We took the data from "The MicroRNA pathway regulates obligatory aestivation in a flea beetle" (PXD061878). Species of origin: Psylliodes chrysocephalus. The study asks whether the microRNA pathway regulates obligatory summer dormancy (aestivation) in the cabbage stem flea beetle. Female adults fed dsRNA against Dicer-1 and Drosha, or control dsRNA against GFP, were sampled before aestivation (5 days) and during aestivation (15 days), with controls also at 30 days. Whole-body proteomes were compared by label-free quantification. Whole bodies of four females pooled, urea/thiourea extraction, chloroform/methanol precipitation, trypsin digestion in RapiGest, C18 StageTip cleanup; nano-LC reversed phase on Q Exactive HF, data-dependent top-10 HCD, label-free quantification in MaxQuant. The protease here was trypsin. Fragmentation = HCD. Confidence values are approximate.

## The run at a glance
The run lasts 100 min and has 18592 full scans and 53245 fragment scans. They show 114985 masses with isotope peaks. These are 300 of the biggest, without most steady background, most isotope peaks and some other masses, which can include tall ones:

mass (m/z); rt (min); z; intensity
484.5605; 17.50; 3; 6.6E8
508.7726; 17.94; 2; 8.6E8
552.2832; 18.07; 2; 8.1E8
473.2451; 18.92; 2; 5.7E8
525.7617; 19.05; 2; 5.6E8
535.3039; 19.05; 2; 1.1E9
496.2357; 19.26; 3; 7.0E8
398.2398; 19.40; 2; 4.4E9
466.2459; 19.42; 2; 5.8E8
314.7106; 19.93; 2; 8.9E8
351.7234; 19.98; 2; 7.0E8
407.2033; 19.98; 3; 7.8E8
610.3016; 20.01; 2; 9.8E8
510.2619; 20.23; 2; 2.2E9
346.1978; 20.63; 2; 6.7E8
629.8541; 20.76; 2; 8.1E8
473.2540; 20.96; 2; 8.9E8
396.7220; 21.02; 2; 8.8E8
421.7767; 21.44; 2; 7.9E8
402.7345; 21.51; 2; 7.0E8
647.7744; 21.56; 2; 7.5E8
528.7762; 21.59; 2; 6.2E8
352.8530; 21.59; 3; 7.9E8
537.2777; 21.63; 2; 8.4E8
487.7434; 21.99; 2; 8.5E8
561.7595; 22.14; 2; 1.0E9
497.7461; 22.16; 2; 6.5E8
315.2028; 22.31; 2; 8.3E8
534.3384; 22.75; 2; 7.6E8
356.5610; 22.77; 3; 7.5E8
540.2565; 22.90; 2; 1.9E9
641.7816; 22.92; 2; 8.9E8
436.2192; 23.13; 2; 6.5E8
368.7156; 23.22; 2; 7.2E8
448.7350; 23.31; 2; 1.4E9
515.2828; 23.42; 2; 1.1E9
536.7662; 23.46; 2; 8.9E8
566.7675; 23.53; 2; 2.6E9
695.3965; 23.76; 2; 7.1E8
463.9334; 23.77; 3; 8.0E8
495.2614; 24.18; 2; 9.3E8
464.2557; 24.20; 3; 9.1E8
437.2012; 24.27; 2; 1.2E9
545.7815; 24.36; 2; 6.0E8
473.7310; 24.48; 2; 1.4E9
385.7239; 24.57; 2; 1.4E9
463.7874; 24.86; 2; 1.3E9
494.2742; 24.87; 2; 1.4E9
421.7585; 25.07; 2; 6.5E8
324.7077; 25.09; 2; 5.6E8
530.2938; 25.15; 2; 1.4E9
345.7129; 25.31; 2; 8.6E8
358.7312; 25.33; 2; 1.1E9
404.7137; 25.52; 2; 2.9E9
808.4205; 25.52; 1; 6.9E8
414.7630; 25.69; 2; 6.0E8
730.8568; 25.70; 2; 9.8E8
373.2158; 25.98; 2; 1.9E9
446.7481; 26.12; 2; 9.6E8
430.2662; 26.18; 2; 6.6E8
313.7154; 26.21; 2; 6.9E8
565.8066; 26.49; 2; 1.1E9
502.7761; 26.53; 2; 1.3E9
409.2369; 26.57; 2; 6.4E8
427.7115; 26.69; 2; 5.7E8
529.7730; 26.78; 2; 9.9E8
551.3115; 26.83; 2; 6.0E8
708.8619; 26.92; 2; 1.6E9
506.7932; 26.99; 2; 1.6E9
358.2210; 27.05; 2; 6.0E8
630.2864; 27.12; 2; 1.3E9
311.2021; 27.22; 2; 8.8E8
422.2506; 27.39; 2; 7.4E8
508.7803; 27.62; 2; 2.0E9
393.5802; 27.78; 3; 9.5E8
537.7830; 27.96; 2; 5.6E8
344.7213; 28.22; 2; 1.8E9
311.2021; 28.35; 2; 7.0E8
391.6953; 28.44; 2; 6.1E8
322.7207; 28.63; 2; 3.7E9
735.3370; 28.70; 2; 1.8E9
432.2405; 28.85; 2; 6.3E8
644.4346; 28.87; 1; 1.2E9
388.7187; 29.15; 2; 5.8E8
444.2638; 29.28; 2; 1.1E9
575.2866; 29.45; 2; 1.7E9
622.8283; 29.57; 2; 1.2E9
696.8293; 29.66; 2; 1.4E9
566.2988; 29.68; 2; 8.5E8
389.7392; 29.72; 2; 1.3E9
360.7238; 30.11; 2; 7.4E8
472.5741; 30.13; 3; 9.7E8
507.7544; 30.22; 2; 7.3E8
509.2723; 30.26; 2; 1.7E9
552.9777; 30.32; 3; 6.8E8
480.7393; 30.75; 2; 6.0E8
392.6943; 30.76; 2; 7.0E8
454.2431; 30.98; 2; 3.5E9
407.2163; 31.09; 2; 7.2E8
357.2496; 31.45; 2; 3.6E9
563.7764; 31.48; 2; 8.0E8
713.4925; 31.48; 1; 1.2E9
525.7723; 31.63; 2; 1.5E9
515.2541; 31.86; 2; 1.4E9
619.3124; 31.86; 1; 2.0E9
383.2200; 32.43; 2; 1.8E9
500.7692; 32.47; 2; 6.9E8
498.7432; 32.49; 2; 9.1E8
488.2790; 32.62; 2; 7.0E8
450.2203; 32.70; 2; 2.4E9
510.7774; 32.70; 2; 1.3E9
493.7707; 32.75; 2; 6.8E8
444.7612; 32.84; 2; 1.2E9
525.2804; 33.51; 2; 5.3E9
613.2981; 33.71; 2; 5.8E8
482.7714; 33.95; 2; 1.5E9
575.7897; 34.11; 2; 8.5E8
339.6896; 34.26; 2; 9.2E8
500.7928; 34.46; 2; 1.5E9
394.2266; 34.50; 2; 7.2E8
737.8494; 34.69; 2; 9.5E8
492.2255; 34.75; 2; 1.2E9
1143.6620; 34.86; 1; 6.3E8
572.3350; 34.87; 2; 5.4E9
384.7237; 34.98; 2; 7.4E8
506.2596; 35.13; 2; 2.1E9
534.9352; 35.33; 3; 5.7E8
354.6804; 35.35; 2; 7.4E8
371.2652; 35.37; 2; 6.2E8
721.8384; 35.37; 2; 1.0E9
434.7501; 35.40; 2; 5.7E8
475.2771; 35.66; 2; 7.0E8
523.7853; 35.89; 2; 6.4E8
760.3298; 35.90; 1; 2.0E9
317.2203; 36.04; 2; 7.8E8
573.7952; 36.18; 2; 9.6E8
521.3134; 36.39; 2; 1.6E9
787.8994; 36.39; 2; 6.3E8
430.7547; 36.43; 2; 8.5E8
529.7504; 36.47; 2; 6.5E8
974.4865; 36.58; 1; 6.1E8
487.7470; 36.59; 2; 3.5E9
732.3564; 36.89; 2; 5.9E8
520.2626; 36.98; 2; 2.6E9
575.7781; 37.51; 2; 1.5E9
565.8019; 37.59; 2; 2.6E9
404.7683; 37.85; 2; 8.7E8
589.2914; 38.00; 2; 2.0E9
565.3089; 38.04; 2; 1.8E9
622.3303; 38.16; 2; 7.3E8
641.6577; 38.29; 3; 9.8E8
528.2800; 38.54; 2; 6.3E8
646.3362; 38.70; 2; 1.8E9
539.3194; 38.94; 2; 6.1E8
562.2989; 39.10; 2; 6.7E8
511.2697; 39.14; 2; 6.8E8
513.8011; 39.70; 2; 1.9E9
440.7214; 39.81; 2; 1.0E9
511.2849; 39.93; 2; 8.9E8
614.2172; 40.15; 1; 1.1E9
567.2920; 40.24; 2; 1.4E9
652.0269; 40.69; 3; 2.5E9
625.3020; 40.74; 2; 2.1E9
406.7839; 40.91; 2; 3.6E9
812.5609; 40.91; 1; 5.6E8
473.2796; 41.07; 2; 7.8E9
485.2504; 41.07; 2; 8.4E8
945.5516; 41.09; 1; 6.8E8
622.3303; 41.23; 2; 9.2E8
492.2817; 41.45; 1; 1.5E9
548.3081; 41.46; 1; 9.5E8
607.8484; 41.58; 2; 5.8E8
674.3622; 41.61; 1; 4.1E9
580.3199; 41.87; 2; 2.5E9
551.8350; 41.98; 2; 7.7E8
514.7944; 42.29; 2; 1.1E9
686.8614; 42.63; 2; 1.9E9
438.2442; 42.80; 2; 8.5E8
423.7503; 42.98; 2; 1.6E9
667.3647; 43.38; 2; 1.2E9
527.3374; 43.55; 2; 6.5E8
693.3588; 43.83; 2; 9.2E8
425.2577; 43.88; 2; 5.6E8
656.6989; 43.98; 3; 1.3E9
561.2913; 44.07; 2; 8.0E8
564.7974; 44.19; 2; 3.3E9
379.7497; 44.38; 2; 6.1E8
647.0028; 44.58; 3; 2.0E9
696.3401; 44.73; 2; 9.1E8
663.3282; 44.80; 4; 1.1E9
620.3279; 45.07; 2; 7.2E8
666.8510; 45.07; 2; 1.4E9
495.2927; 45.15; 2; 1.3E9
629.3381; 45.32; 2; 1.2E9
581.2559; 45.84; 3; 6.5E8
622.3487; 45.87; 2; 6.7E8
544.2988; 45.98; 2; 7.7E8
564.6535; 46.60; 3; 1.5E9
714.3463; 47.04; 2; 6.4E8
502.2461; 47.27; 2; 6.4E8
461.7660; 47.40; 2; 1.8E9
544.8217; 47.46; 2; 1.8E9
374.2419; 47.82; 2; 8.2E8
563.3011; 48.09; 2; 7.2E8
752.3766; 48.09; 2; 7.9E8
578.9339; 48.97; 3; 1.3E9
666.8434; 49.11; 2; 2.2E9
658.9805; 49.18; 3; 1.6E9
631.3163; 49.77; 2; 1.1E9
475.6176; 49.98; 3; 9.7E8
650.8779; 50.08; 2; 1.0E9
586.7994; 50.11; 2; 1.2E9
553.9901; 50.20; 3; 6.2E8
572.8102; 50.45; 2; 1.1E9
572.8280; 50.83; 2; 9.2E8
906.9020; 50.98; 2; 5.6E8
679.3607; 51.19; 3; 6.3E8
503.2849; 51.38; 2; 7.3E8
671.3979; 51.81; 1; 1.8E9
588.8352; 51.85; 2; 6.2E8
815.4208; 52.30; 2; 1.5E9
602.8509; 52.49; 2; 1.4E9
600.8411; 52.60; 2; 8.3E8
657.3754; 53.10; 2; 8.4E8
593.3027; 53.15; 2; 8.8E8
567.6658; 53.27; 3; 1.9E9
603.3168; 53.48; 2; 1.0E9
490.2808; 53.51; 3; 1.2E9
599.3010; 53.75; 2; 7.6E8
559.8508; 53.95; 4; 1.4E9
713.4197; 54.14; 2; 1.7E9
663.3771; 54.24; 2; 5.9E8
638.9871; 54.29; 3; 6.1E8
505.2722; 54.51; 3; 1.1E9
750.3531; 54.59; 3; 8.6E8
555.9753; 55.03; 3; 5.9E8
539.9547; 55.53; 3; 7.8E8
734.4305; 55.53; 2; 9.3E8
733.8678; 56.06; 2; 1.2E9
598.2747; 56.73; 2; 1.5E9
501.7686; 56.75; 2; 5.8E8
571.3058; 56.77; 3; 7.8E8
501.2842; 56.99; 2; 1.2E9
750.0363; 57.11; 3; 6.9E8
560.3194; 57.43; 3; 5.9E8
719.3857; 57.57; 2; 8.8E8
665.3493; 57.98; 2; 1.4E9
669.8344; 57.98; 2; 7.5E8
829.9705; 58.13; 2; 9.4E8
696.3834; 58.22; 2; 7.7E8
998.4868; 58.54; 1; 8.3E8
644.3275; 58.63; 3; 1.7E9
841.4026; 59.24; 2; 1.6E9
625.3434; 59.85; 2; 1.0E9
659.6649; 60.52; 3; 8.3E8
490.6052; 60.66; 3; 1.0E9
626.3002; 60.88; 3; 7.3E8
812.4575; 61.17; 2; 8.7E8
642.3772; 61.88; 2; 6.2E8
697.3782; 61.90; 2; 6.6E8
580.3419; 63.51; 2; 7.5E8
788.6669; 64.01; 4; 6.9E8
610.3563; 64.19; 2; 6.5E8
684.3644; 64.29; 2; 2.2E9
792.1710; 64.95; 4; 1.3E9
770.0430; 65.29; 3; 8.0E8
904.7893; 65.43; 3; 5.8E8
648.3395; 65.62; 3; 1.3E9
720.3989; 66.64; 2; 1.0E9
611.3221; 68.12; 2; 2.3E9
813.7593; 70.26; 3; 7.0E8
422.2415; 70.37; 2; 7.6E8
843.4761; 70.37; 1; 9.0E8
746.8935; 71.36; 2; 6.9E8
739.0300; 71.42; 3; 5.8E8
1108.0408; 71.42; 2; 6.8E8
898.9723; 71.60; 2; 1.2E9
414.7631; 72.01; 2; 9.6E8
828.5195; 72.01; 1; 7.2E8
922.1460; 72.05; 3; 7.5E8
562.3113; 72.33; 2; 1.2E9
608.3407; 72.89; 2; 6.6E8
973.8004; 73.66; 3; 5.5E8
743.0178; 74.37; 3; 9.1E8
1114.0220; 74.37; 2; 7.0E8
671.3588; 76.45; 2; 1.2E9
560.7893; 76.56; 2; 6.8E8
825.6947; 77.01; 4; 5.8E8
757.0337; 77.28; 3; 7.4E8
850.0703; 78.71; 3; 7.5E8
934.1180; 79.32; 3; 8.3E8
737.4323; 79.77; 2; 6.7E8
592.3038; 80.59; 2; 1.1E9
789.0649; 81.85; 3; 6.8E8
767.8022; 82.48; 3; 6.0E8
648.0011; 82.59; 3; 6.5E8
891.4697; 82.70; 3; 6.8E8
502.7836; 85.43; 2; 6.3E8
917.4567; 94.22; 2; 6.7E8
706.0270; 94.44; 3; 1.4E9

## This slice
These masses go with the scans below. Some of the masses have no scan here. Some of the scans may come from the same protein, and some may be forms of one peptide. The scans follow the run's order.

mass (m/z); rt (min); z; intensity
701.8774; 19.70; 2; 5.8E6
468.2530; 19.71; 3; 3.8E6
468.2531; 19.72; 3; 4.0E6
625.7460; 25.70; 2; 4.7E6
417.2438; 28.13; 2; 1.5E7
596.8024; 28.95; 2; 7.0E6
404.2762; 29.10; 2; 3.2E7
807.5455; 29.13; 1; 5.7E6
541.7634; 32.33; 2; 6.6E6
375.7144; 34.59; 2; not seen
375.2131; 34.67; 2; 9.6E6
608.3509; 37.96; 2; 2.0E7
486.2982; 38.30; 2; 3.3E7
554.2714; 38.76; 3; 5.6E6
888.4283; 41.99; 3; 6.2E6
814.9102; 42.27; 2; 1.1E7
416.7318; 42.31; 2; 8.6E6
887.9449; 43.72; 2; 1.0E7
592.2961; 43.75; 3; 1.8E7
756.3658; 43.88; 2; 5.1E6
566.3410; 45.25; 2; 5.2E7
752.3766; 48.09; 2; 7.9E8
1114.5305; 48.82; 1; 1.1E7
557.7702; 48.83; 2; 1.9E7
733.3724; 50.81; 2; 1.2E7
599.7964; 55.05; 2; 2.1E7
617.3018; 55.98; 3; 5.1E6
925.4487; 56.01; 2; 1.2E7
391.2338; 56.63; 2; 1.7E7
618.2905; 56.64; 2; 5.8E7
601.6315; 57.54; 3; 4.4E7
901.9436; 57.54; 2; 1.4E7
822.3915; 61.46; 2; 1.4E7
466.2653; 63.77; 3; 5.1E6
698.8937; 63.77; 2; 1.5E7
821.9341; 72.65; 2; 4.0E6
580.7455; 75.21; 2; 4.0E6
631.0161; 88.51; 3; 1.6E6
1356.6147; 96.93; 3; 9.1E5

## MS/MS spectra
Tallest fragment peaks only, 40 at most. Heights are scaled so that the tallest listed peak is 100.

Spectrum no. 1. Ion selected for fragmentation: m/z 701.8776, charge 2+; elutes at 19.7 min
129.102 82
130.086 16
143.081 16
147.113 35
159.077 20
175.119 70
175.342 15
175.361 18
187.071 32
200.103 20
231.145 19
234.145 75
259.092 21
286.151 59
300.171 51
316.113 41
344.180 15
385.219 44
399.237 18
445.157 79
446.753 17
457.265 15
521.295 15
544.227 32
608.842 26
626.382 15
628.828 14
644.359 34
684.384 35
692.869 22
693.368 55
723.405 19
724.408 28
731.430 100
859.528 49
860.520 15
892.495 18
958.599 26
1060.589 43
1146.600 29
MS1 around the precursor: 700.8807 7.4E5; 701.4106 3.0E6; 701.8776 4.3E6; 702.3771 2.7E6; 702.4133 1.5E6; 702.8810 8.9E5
Explained peaks: 147.11 y1; 234.15 y2; 521.30 y5; 731.43 y7; 859.53 y8; 958.60 y9; 608.84 y11²⁺; 644.36 y12²⁺; 187.07 b2; 316.11 b3; 445.16 b4; 544.23 b5; 628.83 b12²⁺; 129.10 y1-H2O; 130.09 y1-NH3; 159.08 a2; 692.87 parent-H2O²⁺; 693.37 parent-NH3²⁺; 259.09 int(EE)
Sequence: DAEEVKPISTVSK (firm)

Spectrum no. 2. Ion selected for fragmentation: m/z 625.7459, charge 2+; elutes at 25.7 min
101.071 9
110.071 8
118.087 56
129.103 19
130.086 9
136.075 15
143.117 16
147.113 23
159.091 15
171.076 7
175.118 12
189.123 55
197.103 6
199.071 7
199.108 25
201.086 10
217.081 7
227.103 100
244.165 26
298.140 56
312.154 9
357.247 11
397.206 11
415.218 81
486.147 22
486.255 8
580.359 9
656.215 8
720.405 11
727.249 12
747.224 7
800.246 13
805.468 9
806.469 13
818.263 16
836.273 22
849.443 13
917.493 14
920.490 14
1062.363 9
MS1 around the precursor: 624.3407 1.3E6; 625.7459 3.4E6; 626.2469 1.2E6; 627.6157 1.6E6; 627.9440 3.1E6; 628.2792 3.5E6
Explained peaks: 118.09 y1; 189.12 y2; 415.22 y4; 486.26 y5; 836.27 b8; 1062.36 b10; 397.21 y4-H2O; 486.15 b5-H2O; 747.22 b7-H2O; 818.26 b8-H2O; 298.14 int(APE)
Sequence: EGDDSC[+57.0215]TAPEAV (good)

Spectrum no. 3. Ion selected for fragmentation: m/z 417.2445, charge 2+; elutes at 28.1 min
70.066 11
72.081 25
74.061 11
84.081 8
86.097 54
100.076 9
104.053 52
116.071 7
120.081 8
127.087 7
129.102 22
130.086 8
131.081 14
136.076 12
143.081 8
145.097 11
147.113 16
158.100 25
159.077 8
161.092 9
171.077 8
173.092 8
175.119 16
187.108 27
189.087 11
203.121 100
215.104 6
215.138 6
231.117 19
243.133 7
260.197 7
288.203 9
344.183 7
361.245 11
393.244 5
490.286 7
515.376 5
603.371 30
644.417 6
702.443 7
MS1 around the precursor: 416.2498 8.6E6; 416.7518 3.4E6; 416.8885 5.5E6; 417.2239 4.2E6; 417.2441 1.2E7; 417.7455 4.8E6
Explained peaks: 147.11 y1; 260.20 y2; 361.25 y3; 490.29 y4; 603.37 y5; 702.44 y6; 231.12 b2; 129.10 y1-H2O; 130.09 y1-NH3; 203.12 a2; 215.14 int(TL); 243.13 int(IE); 344.18 int(IET); 72.08 immonium V; 74.06 immonium T; 84.08 immonium K-NH3; 86.10 immonium L/I; 104.05 immonium M
Sequence: MVIETLK (firm)

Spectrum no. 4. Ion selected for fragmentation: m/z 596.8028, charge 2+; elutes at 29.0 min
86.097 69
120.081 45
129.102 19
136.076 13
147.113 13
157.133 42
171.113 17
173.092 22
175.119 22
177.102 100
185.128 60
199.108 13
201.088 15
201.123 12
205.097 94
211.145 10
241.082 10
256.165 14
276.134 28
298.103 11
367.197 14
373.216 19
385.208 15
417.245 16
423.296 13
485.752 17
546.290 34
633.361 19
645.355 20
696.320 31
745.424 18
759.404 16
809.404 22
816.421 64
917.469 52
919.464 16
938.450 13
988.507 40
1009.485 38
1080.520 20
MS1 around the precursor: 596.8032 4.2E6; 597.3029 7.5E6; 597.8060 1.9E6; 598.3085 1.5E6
Explained peaks: 175.12 y1; 417.25 y3; 546.29 y4; 645.36 y5; 759.40 y6; 816.42 y7; 917.47 y8; 988.51 y9; 205.10 b2; 276.13 b3; 485.75 y9-H2O²⁺; 177.10 a2; 173.09 int(AT); 86.10 immonium L/I; 120.08 immonium F
Sequence: GFATGNVEIER (firm)
Further peaks fit a co-eluting peptide: IAAEIAEEYGK [z=2] - 147.11 y1; 185.13 b2; 256.17 b3; 367.20 y3; 385.21 b4; 696.32 y6; 809.40 y7; 938.45 y8; 1009.49 y9; 1080.52 y10

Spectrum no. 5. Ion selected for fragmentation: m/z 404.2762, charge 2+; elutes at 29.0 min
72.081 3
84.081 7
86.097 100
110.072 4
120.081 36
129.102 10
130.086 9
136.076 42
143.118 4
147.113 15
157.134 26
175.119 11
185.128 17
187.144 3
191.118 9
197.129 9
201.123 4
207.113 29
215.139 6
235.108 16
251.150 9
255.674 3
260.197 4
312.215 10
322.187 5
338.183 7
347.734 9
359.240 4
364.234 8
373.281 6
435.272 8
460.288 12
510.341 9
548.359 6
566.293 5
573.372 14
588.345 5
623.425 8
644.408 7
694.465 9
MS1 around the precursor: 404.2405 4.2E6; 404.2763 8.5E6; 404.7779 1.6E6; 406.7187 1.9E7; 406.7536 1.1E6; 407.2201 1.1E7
Explained peaks: 147.11 y1; 260.20 y2; 373.28 y3; 510.34 y4; 255.67 y4²⁺; 623.43 y5; 312.22 y5²⁺; 694.47 y6; 347.73 y6²⁺; 185.13 b2; 435.27 b4; 548.36 b5; 129.10 y1-H2O; 130.09 y1-NH3; 157.13 a2; 251.15 int(IH); 322.19 int(AIH); 364.23 int(IHL); 84.08 immonium K-NH3; 86.10 immonium L/I; 110.07 immonium H
Sequence: LAIHLLK (firm)

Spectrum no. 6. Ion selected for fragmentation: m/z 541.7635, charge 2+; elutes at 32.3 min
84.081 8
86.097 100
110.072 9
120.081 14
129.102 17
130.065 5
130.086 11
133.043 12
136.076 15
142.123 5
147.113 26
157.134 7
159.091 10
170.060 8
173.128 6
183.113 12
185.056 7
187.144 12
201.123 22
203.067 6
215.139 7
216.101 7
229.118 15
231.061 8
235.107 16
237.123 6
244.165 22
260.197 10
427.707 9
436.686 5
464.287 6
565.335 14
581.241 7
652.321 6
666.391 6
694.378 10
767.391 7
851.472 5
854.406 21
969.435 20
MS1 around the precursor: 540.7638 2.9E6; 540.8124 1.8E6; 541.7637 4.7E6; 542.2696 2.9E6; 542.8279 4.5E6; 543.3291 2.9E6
Explained peaks: 147.11 y1; 260.20 y2; 464.29 y4; 565.34 y5; 694.38 y6; 854.41 y7; 427.71 y7²⁺; 969.44 y8; 229.12 b2; 129.10 y1-H2O; 130.09 y1-NH3; 201.12 a2; 84.08 immonium K-NH3; 86.10 immonium L/I; 120.08 immonium F; 133.04 immonium C(cam)
Sequence: LDC[+57.0215]ETGFLK (firm)

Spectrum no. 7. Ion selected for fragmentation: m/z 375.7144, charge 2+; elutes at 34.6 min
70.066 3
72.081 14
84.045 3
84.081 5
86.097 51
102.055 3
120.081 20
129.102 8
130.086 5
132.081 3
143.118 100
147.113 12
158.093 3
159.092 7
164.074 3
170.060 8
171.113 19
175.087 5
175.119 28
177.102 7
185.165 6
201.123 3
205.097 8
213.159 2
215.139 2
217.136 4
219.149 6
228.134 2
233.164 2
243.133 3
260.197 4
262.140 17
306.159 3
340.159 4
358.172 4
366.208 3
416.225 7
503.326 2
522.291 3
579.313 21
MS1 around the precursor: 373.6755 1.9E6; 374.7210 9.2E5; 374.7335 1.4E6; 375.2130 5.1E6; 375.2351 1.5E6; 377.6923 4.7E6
Explained peaks: 147.11 y1; 262.14 y2; 522.29 y4; 579.31 y5; 171.11 b2; 228.13 b3; 129.10 y1-H2O; 130.09 y1-NH3; 143.12 a2; 366.21 parent-H2O²⁺; 177.10 int(GF-CO); 205.10 int(GF); 84.08 immonium K-NH3; 86.10 immonium L/I; 120.08 immonium F
Sequence: GLGFLDK via the M+1 peak (good)

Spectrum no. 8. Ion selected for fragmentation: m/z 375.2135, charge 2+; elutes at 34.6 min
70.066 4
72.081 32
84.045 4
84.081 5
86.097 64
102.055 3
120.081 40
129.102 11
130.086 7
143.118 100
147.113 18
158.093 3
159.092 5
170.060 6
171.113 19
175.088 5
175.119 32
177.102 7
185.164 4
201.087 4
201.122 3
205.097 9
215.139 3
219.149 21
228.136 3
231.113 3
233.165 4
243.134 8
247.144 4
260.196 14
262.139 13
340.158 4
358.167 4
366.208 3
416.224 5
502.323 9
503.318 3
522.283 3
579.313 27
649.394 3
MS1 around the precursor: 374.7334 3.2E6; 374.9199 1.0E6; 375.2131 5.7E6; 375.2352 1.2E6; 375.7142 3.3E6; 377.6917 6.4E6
Explained peaks: 147.11 y1; 262.14 y2; 579.31 y5; 171.11 b2; 228.14 b3; 129.10 y1-H2O; 130.09 y1-NH3; 143.12 a2; 366.21 parent-H2O²⁺; 177.10 int(GF-CO); 205.10 int(GF); 84.08 immonium K-NH3; 86.10 immonium L/I; 120.08 immonium F
Sequence: GLGFLDK (speculative)

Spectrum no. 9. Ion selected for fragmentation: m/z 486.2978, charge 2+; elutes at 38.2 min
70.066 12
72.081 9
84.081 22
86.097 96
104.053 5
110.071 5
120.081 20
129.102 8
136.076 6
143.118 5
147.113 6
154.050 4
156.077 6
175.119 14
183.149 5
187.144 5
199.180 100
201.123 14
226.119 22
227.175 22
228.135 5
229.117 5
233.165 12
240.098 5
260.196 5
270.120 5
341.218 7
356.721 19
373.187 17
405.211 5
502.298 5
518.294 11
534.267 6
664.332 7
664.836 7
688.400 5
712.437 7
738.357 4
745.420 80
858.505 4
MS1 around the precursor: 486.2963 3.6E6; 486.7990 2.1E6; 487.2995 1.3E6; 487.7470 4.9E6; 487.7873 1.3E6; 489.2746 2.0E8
Explained peaks: 175.12 y1; 405.21 y3; 518.29 y4; 688.40 y6; 745.42 y7; 858.51 y8; 227.18 b2; 341.22 b4; 199.18 a2; 228.14 int(IGG); 86.10 immonium L/I
Sequence: LIGGILTER (firm)

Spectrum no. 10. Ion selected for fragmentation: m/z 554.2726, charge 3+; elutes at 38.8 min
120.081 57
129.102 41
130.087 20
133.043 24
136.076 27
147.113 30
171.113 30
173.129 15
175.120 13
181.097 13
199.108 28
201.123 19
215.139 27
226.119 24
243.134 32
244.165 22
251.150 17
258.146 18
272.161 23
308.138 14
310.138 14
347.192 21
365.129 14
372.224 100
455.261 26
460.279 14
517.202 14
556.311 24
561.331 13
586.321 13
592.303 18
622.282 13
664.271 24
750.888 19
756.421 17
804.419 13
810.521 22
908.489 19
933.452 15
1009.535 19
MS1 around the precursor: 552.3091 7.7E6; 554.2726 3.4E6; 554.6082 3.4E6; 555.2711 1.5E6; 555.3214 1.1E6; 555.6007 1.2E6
Explained peaks: 147.11 y1; 347.19 y3; 460.28 y4; 561.33 y5; 804.42 y7; 933.45 y8; 592.30 y10²⁺; 750.89 y13²⁺; 365.13 b3; 308.14 b5²⁺; 129.10 y1-H2O; 130.09 y1-NH3; 258.15 y2-H2O; 272.16 y5-H2O²⁺; 133.04 a1; 120.08 immonium F
Sequence: C[+57.0215]GFLHLEDQTLAEK (firm)
Further peaks fit a co-eluting peptide: SHEYFLESITPNPK [z=3] - 244.17 y2; 455.26 y4; 517.20 b4; 556.31 y5; 664.27 b5

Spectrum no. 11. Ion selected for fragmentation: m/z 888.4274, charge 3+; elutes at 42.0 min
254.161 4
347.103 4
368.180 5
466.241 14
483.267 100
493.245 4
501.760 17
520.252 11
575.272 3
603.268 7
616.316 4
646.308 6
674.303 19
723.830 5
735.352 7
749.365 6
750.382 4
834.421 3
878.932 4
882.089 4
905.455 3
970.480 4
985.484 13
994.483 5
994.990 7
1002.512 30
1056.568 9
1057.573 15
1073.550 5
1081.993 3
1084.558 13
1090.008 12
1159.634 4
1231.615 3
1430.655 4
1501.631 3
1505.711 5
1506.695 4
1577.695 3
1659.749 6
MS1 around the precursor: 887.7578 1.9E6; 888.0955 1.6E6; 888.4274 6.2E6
Explained peaks: no assignments
Sequence: no confident match

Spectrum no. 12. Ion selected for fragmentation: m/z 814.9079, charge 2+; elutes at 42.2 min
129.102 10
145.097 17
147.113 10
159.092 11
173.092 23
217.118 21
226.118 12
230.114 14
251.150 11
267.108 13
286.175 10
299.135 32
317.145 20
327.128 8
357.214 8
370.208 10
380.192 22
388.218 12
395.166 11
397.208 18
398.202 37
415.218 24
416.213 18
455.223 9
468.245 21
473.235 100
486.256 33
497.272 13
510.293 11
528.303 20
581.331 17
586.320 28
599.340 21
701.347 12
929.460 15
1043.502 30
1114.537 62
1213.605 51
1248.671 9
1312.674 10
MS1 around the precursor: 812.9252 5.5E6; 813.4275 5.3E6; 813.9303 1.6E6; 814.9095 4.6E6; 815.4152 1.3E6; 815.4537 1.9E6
Explained peaks: 147.11 y1; 473.24 y4; 701.35 y6; 929.46 y8; 1114.54 y10; 1213.61 y11; 1312.67 y12; 173.09 b2; 230.11 b3; 317.15 b4; 416.21 b5; 586.32 b7; 1043.50 b11; 129.10 y1-H2O; 455.22 y4-H2O; 299.14 b4-H2O; 398.20 b5-H2O; 497.27 b6-H2O; 145.10 a2; 388.22 a5; 286.18 int(SVV); 327.13 int(PND); 357.21 int(SVVA)
Sequence: TAGSVVANLDDLPNDK (firm)

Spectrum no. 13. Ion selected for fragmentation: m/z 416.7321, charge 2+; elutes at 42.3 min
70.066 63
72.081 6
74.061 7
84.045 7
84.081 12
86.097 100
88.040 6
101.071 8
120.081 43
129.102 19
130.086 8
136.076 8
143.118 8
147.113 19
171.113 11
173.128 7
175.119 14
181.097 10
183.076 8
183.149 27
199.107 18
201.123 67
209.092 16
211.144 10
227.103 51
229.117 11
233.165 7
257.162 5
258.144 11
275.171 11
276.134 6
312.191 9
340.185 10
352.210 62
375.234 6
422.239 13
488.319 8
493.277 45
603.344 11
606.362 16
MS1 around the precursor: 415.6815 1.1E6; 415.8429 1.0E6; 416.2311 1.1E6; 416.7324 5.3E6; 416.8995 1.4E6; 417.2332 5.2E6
Explained peaks: 175.12 y1; 375.23 y3; 488.32 y4; 603.34 y5; 229.12 b2; 201.12 a2; 72.08 immonium V; 84.05 immonium E-H2O; 86.10 immonium L/I; 88.04 immonium D
Sequence: VEDILSR via the M+1 peak (tentative) / DLDILSR via the M+1 peak (speculative)

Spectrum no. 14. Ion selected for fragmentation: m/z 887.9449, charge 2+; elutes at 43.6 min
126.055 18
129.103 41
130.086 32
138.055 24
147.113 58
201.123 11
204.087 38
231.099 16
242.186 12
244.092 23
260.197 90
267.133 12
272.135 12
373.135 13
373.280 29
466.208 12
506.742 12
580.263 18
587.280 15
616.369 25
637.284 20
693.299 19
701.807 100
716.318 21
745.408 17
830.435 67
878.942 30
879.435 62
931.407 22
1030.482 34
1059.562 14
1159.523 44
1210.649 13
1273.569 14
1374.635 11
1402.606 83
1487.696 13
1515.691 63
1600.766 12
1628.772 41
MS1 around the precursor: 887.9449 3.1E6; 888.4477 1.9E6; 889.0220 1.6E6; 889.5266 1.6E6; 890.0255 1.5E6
Explained peaks: 147.11 y1; 260.20 y2; 373.28 y3; 616.37 y5; 745.41 y6; 1059.56 y9; 830.44 y14²⁺; 272.14 b2; 587.28 b5; 716.32 b6; 931.41 b8; 466.21 b8²⁺; 1030.48 b9; 1159.52 b10; 580.26 b10²⁺; 1273.57 b11; 637.28 b11²⁺; 1402.61 b12; 701.81 b12²⁺; 1515.69 b13; 1628.77 b14; 129.10 y1-H2O; 130.09 y1-NH3; 242.19 y2-H2O; 506.74 b9-H2O²⁺; 693.30 b12-NH3²⁺; 1487.70 a13; 878.94 parent-H2O²⁺; 879.44 parent-NH3²⁺; 201.12 int(TV); 244.09 int(EN); 373.14 int(ENE)
Sequence: DRESVENTVENEILK (firm)

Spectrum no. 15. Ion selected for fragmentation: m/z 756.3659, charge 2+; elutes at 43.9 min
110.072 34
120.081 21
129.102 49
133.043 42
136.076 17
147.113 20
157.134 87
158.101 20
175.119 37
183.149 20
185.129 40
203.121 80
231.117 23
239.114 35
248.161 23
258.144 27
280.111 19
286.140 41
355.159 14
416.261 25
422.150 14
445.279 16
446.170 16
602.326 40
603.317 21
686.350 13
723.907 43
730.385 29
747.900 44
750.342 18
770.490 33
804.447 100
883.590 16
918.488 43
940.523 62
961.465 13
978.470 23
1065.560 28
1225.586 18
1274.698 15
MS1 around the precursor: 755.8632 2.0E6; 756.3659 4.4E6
Explained peaks: 147.11 y1; 248.16 y2; 804.45 y8; 918.49 y9; 1065.56 y10; 1225.59 y11; 286.14 b3; 446.17 b4; 129.10 y1-H2O; 258.14 a3; 422.15 int(C[+57.0215]FN); 120.08 immonium F; 133.04 immonium C(cam)
Sequence: DGLC[+57.0215]FNPSTTAVTK via the M+1 peak (good)

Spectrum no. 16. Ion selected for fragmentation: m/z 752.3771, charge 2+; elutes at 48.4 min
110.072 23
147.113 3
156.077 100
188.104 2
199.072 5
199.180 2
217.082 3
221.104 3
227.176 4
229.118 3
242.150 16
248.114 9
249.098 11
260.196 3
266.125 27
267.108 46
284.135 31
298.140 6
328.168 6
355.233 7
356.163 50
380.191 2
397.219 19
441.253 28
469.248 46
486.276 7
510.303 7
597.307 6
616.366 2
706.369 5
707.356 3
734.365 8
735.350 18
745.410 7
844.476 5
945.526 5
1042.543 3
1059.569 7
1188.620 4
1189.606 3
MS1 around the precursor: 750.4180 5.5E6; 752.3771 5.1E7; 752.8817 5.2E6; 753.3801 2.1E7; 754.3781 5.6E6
Compared with scan 14, this peptide measures about 271.14 Da lighter. Recurring here: that scan's y1, y2, y5, y6 and y9.
Explained peaks: 147.11 y1; 260.20 y2; 616.37 y5; 745.41 y6; 844.48 y7; 945.53 y8; 1059.57 y9; 1188.62 y10; 217.08 b2; 1042.54 y9-NH3; 199.07 b2-H2O; 298.14 b3-H2O
Sequence: ESVENTVENEILK (good)

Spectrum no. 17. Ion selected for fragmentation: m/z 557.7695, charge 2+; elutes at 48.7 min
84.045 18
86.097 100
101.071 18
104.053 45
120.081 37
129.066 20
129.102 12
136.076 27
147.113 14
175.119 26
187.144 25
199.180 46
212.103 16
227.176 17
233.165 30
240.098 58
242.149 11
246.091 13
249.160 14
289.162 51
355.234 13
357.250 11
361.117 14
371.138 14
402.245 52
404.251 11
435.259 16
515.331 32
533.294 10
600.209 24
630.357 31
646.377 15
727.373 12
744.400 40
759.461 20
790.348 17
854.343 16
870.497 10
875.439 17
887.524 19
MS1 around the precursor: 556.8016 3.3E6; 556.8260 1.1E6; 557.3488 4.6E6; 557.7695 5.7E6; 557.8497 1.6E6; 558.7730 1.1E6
Explained peaks: 175.12 y1; 289.16 y2; 402.25 y3; 515.33 y4; 630.36 y5; 744.40 y6; 875.44 y7; 240.10 b2; 371.14 b3; 600.21 b5; 727.37 y6-NH3; 84.05 a1; 212.10 a2; 199.18 int(LL-CO); 227.18 int(LL); 246.09 int(MN); 361.12 int(MND); 86.10 immonium L/I; 101.07 immonium Q; 104.05 immonium M
Sequence: [-17.0265]-QQMNDLLNR (firm)

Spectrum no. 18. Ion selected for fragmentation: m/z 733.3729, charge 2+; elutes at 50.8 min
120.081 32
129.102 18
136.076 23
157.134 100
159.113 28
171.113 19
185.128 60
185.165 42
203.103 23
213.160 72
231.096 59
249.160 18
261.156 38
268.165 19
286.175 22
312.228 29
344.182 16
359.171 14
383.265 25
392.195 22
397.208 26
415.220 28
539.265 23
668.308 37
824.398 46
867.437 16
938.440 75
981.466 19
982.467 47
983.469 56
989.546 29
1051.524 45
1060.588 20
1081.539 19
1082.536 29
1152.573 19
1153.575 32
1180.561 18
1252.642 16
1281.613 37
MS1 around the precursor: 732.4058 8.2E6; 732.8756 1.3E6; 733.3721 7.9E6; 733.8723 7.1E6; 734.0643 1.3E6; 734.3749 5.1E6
Explained peaks: 261.16 y3; 392.20 y4; 539.27 y5; 668.31 y6; 824.40 y8; 938.44 y9; 1051.52 y10; 1180.56 y11; 1281.61 y12; 185.13 b2; 286.18 b3; 415.22 b4; 129.10 y1-H2O; 268.17 b3-H2O; 397.21 b4-H2O; 157.13 a2; 203.10 int(TE-CO); 231.10 int(TE); 344.18 int(ITE); 120.08 immonium F
Sequence: AITELNGVEFMGGK (firm)

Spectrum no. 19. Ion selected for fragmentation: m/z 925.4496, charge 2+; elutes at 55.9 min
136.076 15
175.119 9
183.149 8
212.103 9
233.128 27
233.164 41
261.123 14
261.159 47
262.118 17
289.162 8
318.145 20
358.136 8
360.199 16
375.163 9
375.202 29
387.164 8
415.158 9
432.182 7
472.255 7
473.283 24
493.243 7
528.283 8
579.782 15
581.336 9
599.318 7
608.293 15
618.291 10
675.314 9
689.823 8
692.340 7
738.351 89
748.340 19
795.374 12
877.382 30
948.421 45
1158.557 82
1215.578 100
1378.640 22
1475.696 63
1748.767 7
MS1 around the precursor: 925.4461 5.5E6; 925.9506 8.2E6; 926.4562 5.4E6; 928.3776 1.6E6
Explained peaks: 175.12 y1; 289.16 y2; 360.20 y3; 473.28 y4; 748.34 y6; 877.38 y7; 948.42 y8; 1158.56 y10; 579.78 y10²⁺; 1215.58 y11; 608.29 y11²⁺; 1378.64 y12; 689.82 y12²⁺; 1475.70 y13; 738.35 y13²⁺; 795.37 y14²⁺; 261.16 b2; 375.20 b3; 472.26 b4; 692.34 b6; 618.29 b5-NH3; 675.31 b6-NH3; 233.16 a2; 212.10 int(NP); 233.13 int(PY-CO); 261.12 int(PY); 262.12 int(FN); 318.15 int(PYG); 375.16 int(NPY); 528.28 int(PYGPI); 599.32 int(PYGPIA); 136.08 immonium Y
Sequence: LFNPYGPIAEC[+57.0215]DIANR (firm)

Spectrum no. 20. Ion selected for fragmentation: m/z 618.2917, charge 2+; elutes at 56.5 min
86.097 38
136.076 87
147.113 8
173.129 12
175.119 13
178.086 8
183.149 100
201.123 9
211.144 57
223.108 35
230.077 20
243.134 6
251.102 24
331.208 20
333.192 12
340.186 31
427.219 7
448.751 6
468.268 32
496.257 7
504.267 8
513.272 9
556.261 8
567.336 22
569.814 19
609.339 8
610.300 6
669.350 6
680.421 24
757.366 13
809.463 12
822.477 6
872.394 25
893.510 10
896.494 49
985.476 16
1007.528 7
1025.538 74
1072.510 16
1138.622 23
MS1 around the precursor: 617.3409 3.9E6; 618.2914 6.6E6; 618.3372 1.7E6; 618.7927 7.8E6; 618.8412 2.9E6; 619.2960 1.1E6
Explained peaks: 147.11 y1; 333.19 y2; 496.26 y3; 610.30 y4; 757.37 y5; 872.39 y6; 985.48 y7; 1072.51 y8; 251.10 b2; 223.11 a2; 86.10 immonium L/I; 136.08 immonium Y
Sequence: YSIDFNYWK (firm)

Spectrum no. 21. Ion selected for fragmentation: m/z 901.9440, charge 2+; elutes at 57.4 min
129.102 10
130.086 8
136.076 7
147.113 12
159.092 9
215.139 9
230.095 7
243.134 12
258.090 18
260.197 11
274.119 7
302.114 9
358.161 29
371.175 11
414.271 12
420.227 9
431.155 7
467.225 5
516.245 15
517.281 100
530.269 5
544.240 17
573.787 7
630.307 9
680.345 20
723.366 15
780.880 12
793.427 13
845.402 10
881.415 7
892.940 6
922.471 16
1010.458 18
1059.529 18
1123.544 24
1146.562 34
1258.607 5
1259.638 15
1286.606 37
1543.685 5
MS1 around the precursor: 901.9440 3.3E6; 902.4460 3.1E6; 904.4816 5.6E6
Explained peaks: 147.11 y1; 260.20 y2; 420.23 y3; 517.28 y4; 680.35 y5; 793.43 y6; 922.47 y7; 1059.53 y8; 530.27 y8²⁺; 1146.56 y9; 573.79 y9²⁺; 1259.64 y10; 723.37 y11²⁺; 780.88 y12²⁺; 845.40 y13²⁺; 243.13 b2; 358.16 b3; 544.24 b4; 881.42 b7; 1010.46 b8; 1123.54 b9; 1286.61 b10; 1543.69 b12; 129.10 y1-H2O; 130.09 y1-NH3; 215.14 a2; 516.25 a4; 1258.61 a10; 892.94 parent-H2O²⁺; 230.10 int(PC[+57.0215]-CO); 258.09 int(PC[+57.0215]); 274.12 int(DW-CO); 302.11 int(DW); 371.18 int(PC[+57.0215]I); 431.16 int(EDW); 467.23 int(LSHE); 136.08 immonium Y; 159.09 immonium W
Sequence: IEDWLSHELYPC[+57.0215]IK (firm)

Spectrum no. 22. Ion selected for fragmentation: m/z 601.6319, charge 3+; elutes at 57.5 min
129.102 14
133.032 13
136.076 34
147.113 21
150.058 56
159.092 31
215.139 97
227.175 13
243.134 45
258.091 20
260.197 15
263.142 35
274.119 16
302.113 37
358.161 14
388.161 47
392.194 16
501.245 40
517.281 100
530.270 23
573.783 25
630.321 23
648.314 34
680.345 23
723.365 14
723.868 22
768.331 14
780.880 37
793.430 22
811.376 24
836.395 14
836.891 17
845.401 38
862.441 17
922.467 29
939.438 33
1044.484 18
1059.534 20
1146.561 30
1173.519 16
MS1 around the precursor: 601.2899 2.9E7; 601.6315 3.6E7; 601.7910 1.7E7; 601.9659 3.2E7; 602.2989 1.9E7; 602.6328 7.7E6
The same neutral mass as scan 21, at another charge and at about the same time. Shared peaks include scan 21's y7, y8, y8²⁺, y9, y9²⁺, y11²⁺, y12²⁺ and y13²⁺.
Explained peaks: 147.11 y1; 260.20 y2; 517.28 y4; 680.35 y5; 793.43 y6; 922.47 y7; 1059.53 y8; 530.27 y8²⁺; 1146.56 y9; 573.78 y9²⁺; 630.32 y10²⁺; 723.37 y11²⁺; 780.88 y12²⁺; 845.40 y13²⁺; 243.13 b2; 358.16 b3; 129.10 y1-H2O; 836.40 y13-H2O²⁺; 836.89 y13-NH3²⁺; 215.14 a2; 258.09 int(PC[+57.0215]); 274.12 int(DW-CO); 302.11 int(DW); 136.08 immonium Y; 159.09 immonium W; 723.87 y11²⁺+i
Sequence: IEDWLSHELYPC[+57.0215]IK (firm)

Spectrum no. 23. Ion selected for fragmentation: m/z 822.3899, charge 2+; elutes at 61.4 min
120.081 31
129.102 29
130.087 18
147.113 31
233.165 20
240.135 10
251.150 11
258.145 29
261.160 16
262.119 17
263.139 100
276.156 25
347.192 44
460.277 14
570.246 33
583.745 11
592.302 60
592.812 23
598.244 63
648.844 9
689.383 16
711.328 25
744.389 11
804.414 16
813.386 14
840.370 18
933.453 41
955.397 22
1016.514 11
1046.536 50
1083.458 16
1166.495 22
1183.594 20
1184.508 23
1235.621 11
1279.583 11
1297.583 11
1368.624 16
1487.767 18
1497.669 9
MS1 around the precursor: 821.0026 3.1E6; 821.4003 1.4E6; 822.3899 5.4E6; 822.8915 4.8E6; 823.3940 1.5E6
Compared with scan 10, this peptide measures about 17.03 Da lighter. Shared peaks include that scan's y1, y3, y4, y7, y8 and y10²⁺.
Explained peaks: 147.11 y1; 276.16 y2; 347.19 y3; 460.28 y4; 689.38 y6; 804.41 y7; 933.45 y8; 1046.54 y9; 1183.59 y10; 592.30 y10²⁺; 648.84 y11²⁺; 598.24 b5; 711.33 b6; 840.37 b7; 955.40 b8; 1083.46 b9; 1184.51 b10; 1297.58 b11; 1368.62 b12; 1497.67 b13; 129.10 y1-H2O; 130.09 y1-NH3; 258.15 y2-H2O; 1166.50 b10-H2O; 583.75 b10-H2O²⁺; 1279.58 b11-H2O; 570.25 a5; 813.39 parent-H2O²⁺; 233.17 int(FL-CO); 251.15 int(LH); 261.16 int(FL); 120.08 immonium F
Sequence: C[+39.9949]GFLHLEDQTLAEK (fair)

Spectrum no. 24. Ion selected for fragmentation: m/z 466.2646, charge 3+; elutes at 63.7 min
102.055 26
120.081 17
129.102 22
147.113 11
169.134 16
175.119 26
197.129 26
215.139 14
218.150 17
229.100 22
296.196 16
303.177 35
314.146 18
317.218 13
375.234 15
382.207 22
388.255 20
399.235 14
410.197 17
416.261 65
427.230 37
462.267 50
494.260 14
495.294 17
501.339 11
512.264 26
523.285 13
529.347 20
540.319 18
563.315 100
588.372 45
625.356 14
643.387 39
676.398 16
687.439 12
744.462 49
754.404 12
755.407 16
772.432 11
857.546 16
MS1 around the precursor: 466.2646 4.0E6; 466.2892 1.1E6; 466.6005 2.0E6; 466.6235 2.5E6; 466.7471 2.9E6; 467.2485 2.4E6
Explained peaks: 175.12 y1; 303.18 y2; 416.26 y3; 529.35 y4; 643.39 y5; 772.43 y6; 197.13 b2; 296.20 b3; 625.36 b6; 754.40 b7; 399.24 y3-NH3; 755.41 y6-NH3; 494.26 b5-H2O; 169.13 a2; 102.06 immonium E
Sequence: PVVSELENLLQR (good)

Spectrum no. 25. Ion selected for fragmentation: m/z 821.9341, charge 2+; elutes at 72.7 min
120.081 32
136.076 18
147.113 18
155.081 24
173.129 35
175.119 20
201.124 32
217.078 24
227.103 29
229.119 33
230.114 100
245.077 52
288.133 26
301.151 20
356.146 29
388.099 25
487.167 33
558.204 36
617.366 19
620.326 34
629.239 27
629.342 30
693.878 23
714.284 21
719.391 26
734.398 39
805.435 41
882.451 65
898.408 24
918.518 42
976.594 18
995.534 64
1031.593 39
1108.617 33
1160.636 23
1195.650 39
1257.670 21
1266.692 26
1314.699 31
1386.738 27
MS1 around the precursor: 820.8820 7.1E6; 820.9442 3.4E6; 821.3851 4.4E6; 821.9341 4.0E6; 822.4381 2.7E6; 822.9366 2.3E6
Explained peaks: 175.12 y1; 734.40 y6; 805.44 y7; 918.52 y8; 1031.59 y9; 1160.64 y10; 1386.74 y12; 693.88 y12²⁺; 155.08 b2; 356.15 int(PEE); 120.08 immonium F
Sequence: GPTPEEILAGFQNLR via the M+1 peak (firm)

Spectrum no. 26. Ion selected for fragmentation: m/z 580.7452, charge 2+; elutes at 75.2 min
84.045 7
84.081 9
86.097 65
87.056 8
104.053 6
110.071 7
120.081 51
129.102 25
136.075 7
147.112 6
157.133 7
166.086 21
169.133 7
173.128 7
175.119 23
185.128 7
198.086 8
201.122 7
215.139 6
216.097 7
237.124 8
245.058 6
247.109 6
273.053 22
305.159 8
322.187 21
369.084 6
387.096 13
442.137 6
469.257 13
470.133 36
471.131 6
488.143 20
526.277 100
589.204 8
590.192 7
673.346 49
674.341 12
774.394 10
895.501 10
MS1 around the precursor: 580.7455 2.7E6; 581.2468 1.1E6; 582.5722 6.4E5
Explained peaks: 175.12 y1; 322.19 y2; 469.26 y3; 526.28 y4; 673.35 y5; 774.39 y6; 387.10 b3; 488.14 b4; 305.16 y2-NH3; 369.08 b3-H2O; 470.13 b4-H2O; 84.05 immonium E-H2O; 120.08 immonium F
Sequence: C[+57.0215]EN[-17.0265]TFGFFR (tentative)

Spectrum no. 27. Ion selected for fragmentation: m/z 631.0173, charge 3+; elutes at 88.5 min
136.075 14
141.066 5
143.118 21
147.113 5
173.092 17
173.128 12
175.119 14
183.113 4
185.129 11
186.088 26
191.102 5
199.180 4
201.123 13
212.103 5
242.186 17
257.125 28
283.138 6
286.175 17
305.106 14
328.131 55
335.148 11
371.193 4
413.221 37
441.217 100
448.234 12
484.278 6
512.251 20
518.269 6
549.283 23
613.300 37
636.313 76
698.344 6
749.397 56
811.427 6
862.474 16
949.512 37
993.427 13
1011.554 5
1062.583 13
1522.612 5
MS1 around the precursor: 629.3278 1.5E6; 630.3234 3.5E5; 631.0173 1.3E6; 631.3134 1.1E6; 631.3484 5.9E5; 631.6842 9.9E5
Explained peaks: 175.12 y1; 335.15 y2; 448.23 y3; 549.28 y4; 636.31 y5; 749.40 y6; 862.47 y7; 949.51 y8; 186.09 b2; 257.13 b3; 698.34 b8-H2O; 811.43 b9-H2O; 1011.55 b11-H2O; 173.13 int(SI-CO); 183.11 int(SI-H2O); 201.12 int(SI)
Sequence: ANAASISTIISLLSTLC[+57.0215]R (firm)

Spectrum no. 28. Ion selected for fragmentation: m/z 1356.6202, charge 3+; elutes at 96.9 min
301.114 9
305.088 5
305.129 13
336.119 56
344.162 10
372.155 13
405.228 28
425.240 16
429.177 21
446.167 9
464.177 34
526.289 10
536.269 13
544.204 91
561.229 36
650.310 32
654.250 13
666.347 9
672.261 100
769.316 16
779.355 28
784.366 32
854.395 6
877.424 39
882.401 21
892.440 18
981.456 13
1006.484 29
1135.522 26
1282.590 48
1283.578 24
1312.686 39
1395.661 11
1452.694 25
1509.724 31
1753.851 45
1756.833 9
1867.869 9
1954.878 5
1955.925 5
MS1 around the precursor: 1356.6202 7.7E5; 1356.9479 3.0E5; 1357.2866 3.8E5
Explained peaks: 405.23 y3; 536.27 y4; 650.31 y5; 779.36 y6; 892.44 y7; 1006.48 y8; 1135.52 y9; 1282.59 y10; 1395.66 y11; 1452.69 y12; 1509.72 y13; 1753.85 y15; 877.42 y15²⁺; 1867.87 y16; 561.23 b5; 372.16 b3-NH3; 429.18 b4-NH3; 544.20 b5-NH3; 672.26 b6-NH3; 769.32 b7-NH3; 882.40 b8-NH3; 981.46 b9-NH3; 1283.58 b12-H2O; 301.11 int(GDQ); 336.12 int(YGD); 425.24 int(PIVD); 464.18 int(YGDQ); 526.29 int(PIVDT)
Sequence: QPYGDQPIVDTSAGFDEGSFSNPFGGLFENLENMMVR via the M+2 peak (good)

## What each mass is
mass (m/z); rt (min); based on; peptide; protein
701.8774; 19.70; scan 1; DAEEVKPISTVSK; Icarapin-like (A0A9P0CR98)
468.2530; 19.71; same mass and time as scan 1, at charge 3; DAEEVKPISTVSK; Icarapin-like (A0A9P0CR98)
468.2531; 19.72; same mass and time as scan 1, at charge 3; DAEEVKPISTVSK; Icarapin-like (A0A9P0CR98)
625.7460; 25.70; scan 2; EGDDSC[+57.0215]TAPEAV; lysozyme (A0A9P0D1R6)
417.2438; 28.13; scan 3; MVIETLK; Prefoldin subunit 2 (A0A9P0D2M0)
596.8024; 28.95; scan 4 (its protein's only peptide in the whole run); GFATGNVEIER; Glycine-rich cell wall structural protein 1.8-like (A0A9P0CP03) (rests on one peptide)
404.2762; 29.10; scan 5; LAIHLLK; lysozyme (A0A9P0D1R6)
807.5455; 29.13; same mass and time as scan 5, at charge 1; LAIHLLK; lysozyme (A0A9P0D1R6)
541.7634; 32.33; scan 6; LDC[+57.0215]ETGFLK; Fibrillin-2 (A0A9P0GJ41)
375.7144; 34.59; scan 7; GLGFLDK via the M+1 peak; Fibrillin-2 (A0A9P0GJ41)
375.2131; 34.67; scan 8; GLGFLDK (only a guess); Fibrillin-2 (A0A9P0GJ41), if the peptide is right
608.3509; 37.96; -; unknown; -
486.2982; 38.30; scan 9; LIGGILTER; Prefoldin subunit 2 (A0A9P0D2M0)
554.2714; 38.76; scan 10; C[+57.0215]GFLHLEDQTLAEK; RRM domain-containing protein (A0A9P0CIU7)
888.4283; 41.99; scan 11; unknown; -
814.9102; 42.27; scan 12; TAGSVVANLDDLPNDK; lysozyme (A0A9P0D1R6)
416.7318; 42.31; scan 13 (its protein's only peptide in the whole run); VEDILSR via the M+1 peak (uncertain); E3 ubiquitin-protein ligase (A0A9P0DCE8), if the peptide is right (rests on one peptide)
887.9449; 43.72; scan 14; DRESVENTVENEILK; Icarapin-like (A0A9P0CR98)
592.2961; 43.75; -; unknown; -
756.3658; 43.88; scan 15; DGLC[+57.0215]FNPSTTAVTK via the M+1 peak; Fibrillin-2 (A0A9P0GJ41)
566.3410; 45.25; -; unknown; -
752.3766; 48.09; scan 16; ESVENTVENEILK; Icarapin-like (A0A9P0CR98)
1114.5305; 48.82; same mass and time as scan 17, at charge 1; [-17.0265]-QQMNDLLNR; Icarapin-like (A0A9P0CR98)
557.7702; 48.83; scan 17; [-17.0265]-QQMNDLLNR; Icarapin-like (A0A9P0CR98)
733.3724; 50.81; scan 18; AITELNGVEFMGGK; RRM domain-containing protein (A0A9P0CIU7)
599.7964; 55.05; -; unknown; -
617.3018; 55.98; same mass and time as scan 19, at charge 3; LFNPYGPIAEC[+57.0215]DIANR; RRM domain-containing protein (A0A9P0CIU7)
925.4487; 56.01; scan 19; LFNPYGPIAEC[+57.0215]DIANR; RRM domain-containing protein (A0A9P0CIU7)
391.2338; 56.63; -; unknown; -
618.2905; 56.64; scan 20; YSIDFNYWK; lysozyme (A0A9P0D1R6)
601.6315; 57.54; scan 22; IEDWLSHELYPC[+57.0215]IK; lysozyme (A0A9P0D1R6)
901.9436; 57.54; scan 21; IEDWLSHELYPC[+57.0215]IK; lysozyme (A0A9P0D1R6)
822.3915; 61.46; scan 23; C[+39.9949]GFLHLEDQTLAEK (uncertain); RRM domain-containing protein (A0A9P0CIU7), if the peptide is right
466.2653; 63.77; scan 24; PVVSELENLLQR; -
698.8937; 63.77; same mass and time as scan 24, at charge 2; PVVSELENLLQR; -
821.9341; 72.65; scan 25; GPTPEEILAGFQNLR via the M+1 peak; Prefoldin subunit 2 (A0A9P0D2M0)
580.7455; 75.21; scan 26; C[+57.0215]EN[-17.0265]TFGFFR (uncertain); Fibrillin-2 (A0A9P0GJ41), if the peptide is right
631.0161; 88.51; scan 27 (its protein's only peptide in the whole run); ANAASISTIISLLSTLC[+57.0215]R; E3 ubiquitin-protein ligase (A0A9P0DCE8) (rests on one peptide)
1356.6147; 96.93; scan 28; QPYGDQPIVDTSAGFDEGSFSNPFGGLFENLENMMVR via the M+2 peak; Icarapin-like (A0A9P0CR98)

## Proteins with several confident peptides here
- Scans 1, 14, 16, 17 and 28: 5 peptides of Icarapin-like (PSYICH_LOCUS4797, A0A9P0CR98). These scans cover residues 38-74, 77-85 and 166-193 of its 308 residues.
- Scans 2, 5, 12, 20, 21 and 22: 5 peptides of lysozyme (PSYICH_LOCUS11815, A0A9P0D1R6). These scans cover residues 20-33, 51-75, 116-122 and 155-166 of its 166 residues.
- Scans 3, 9 and 25: 3 peptides of Prefoldin subunit 2 (PSYICH_LOCUS8585, A0A9P0D2M0). These scans cover residues 12-26, 48-54 and 65-73 of its 142 residues.
- Scans 6, 7 and 15: 3 peptides of Fibrillin-2 (PSYICH_LOCUS12308, A0A9P0GJ41). These scans cover residues 222-230, 674-687 and 1027-1033 of its 2867 residues. Scans 8 and 26 may belong here too.
- Scans 10, 18 and 19: 3 peptides of RRM domain-containing protein (PSYICH_LOCUS2705, A0A9P0CIU7). These scans cover residues 29-72 of its 392 residues. Scan 23 may belong here too.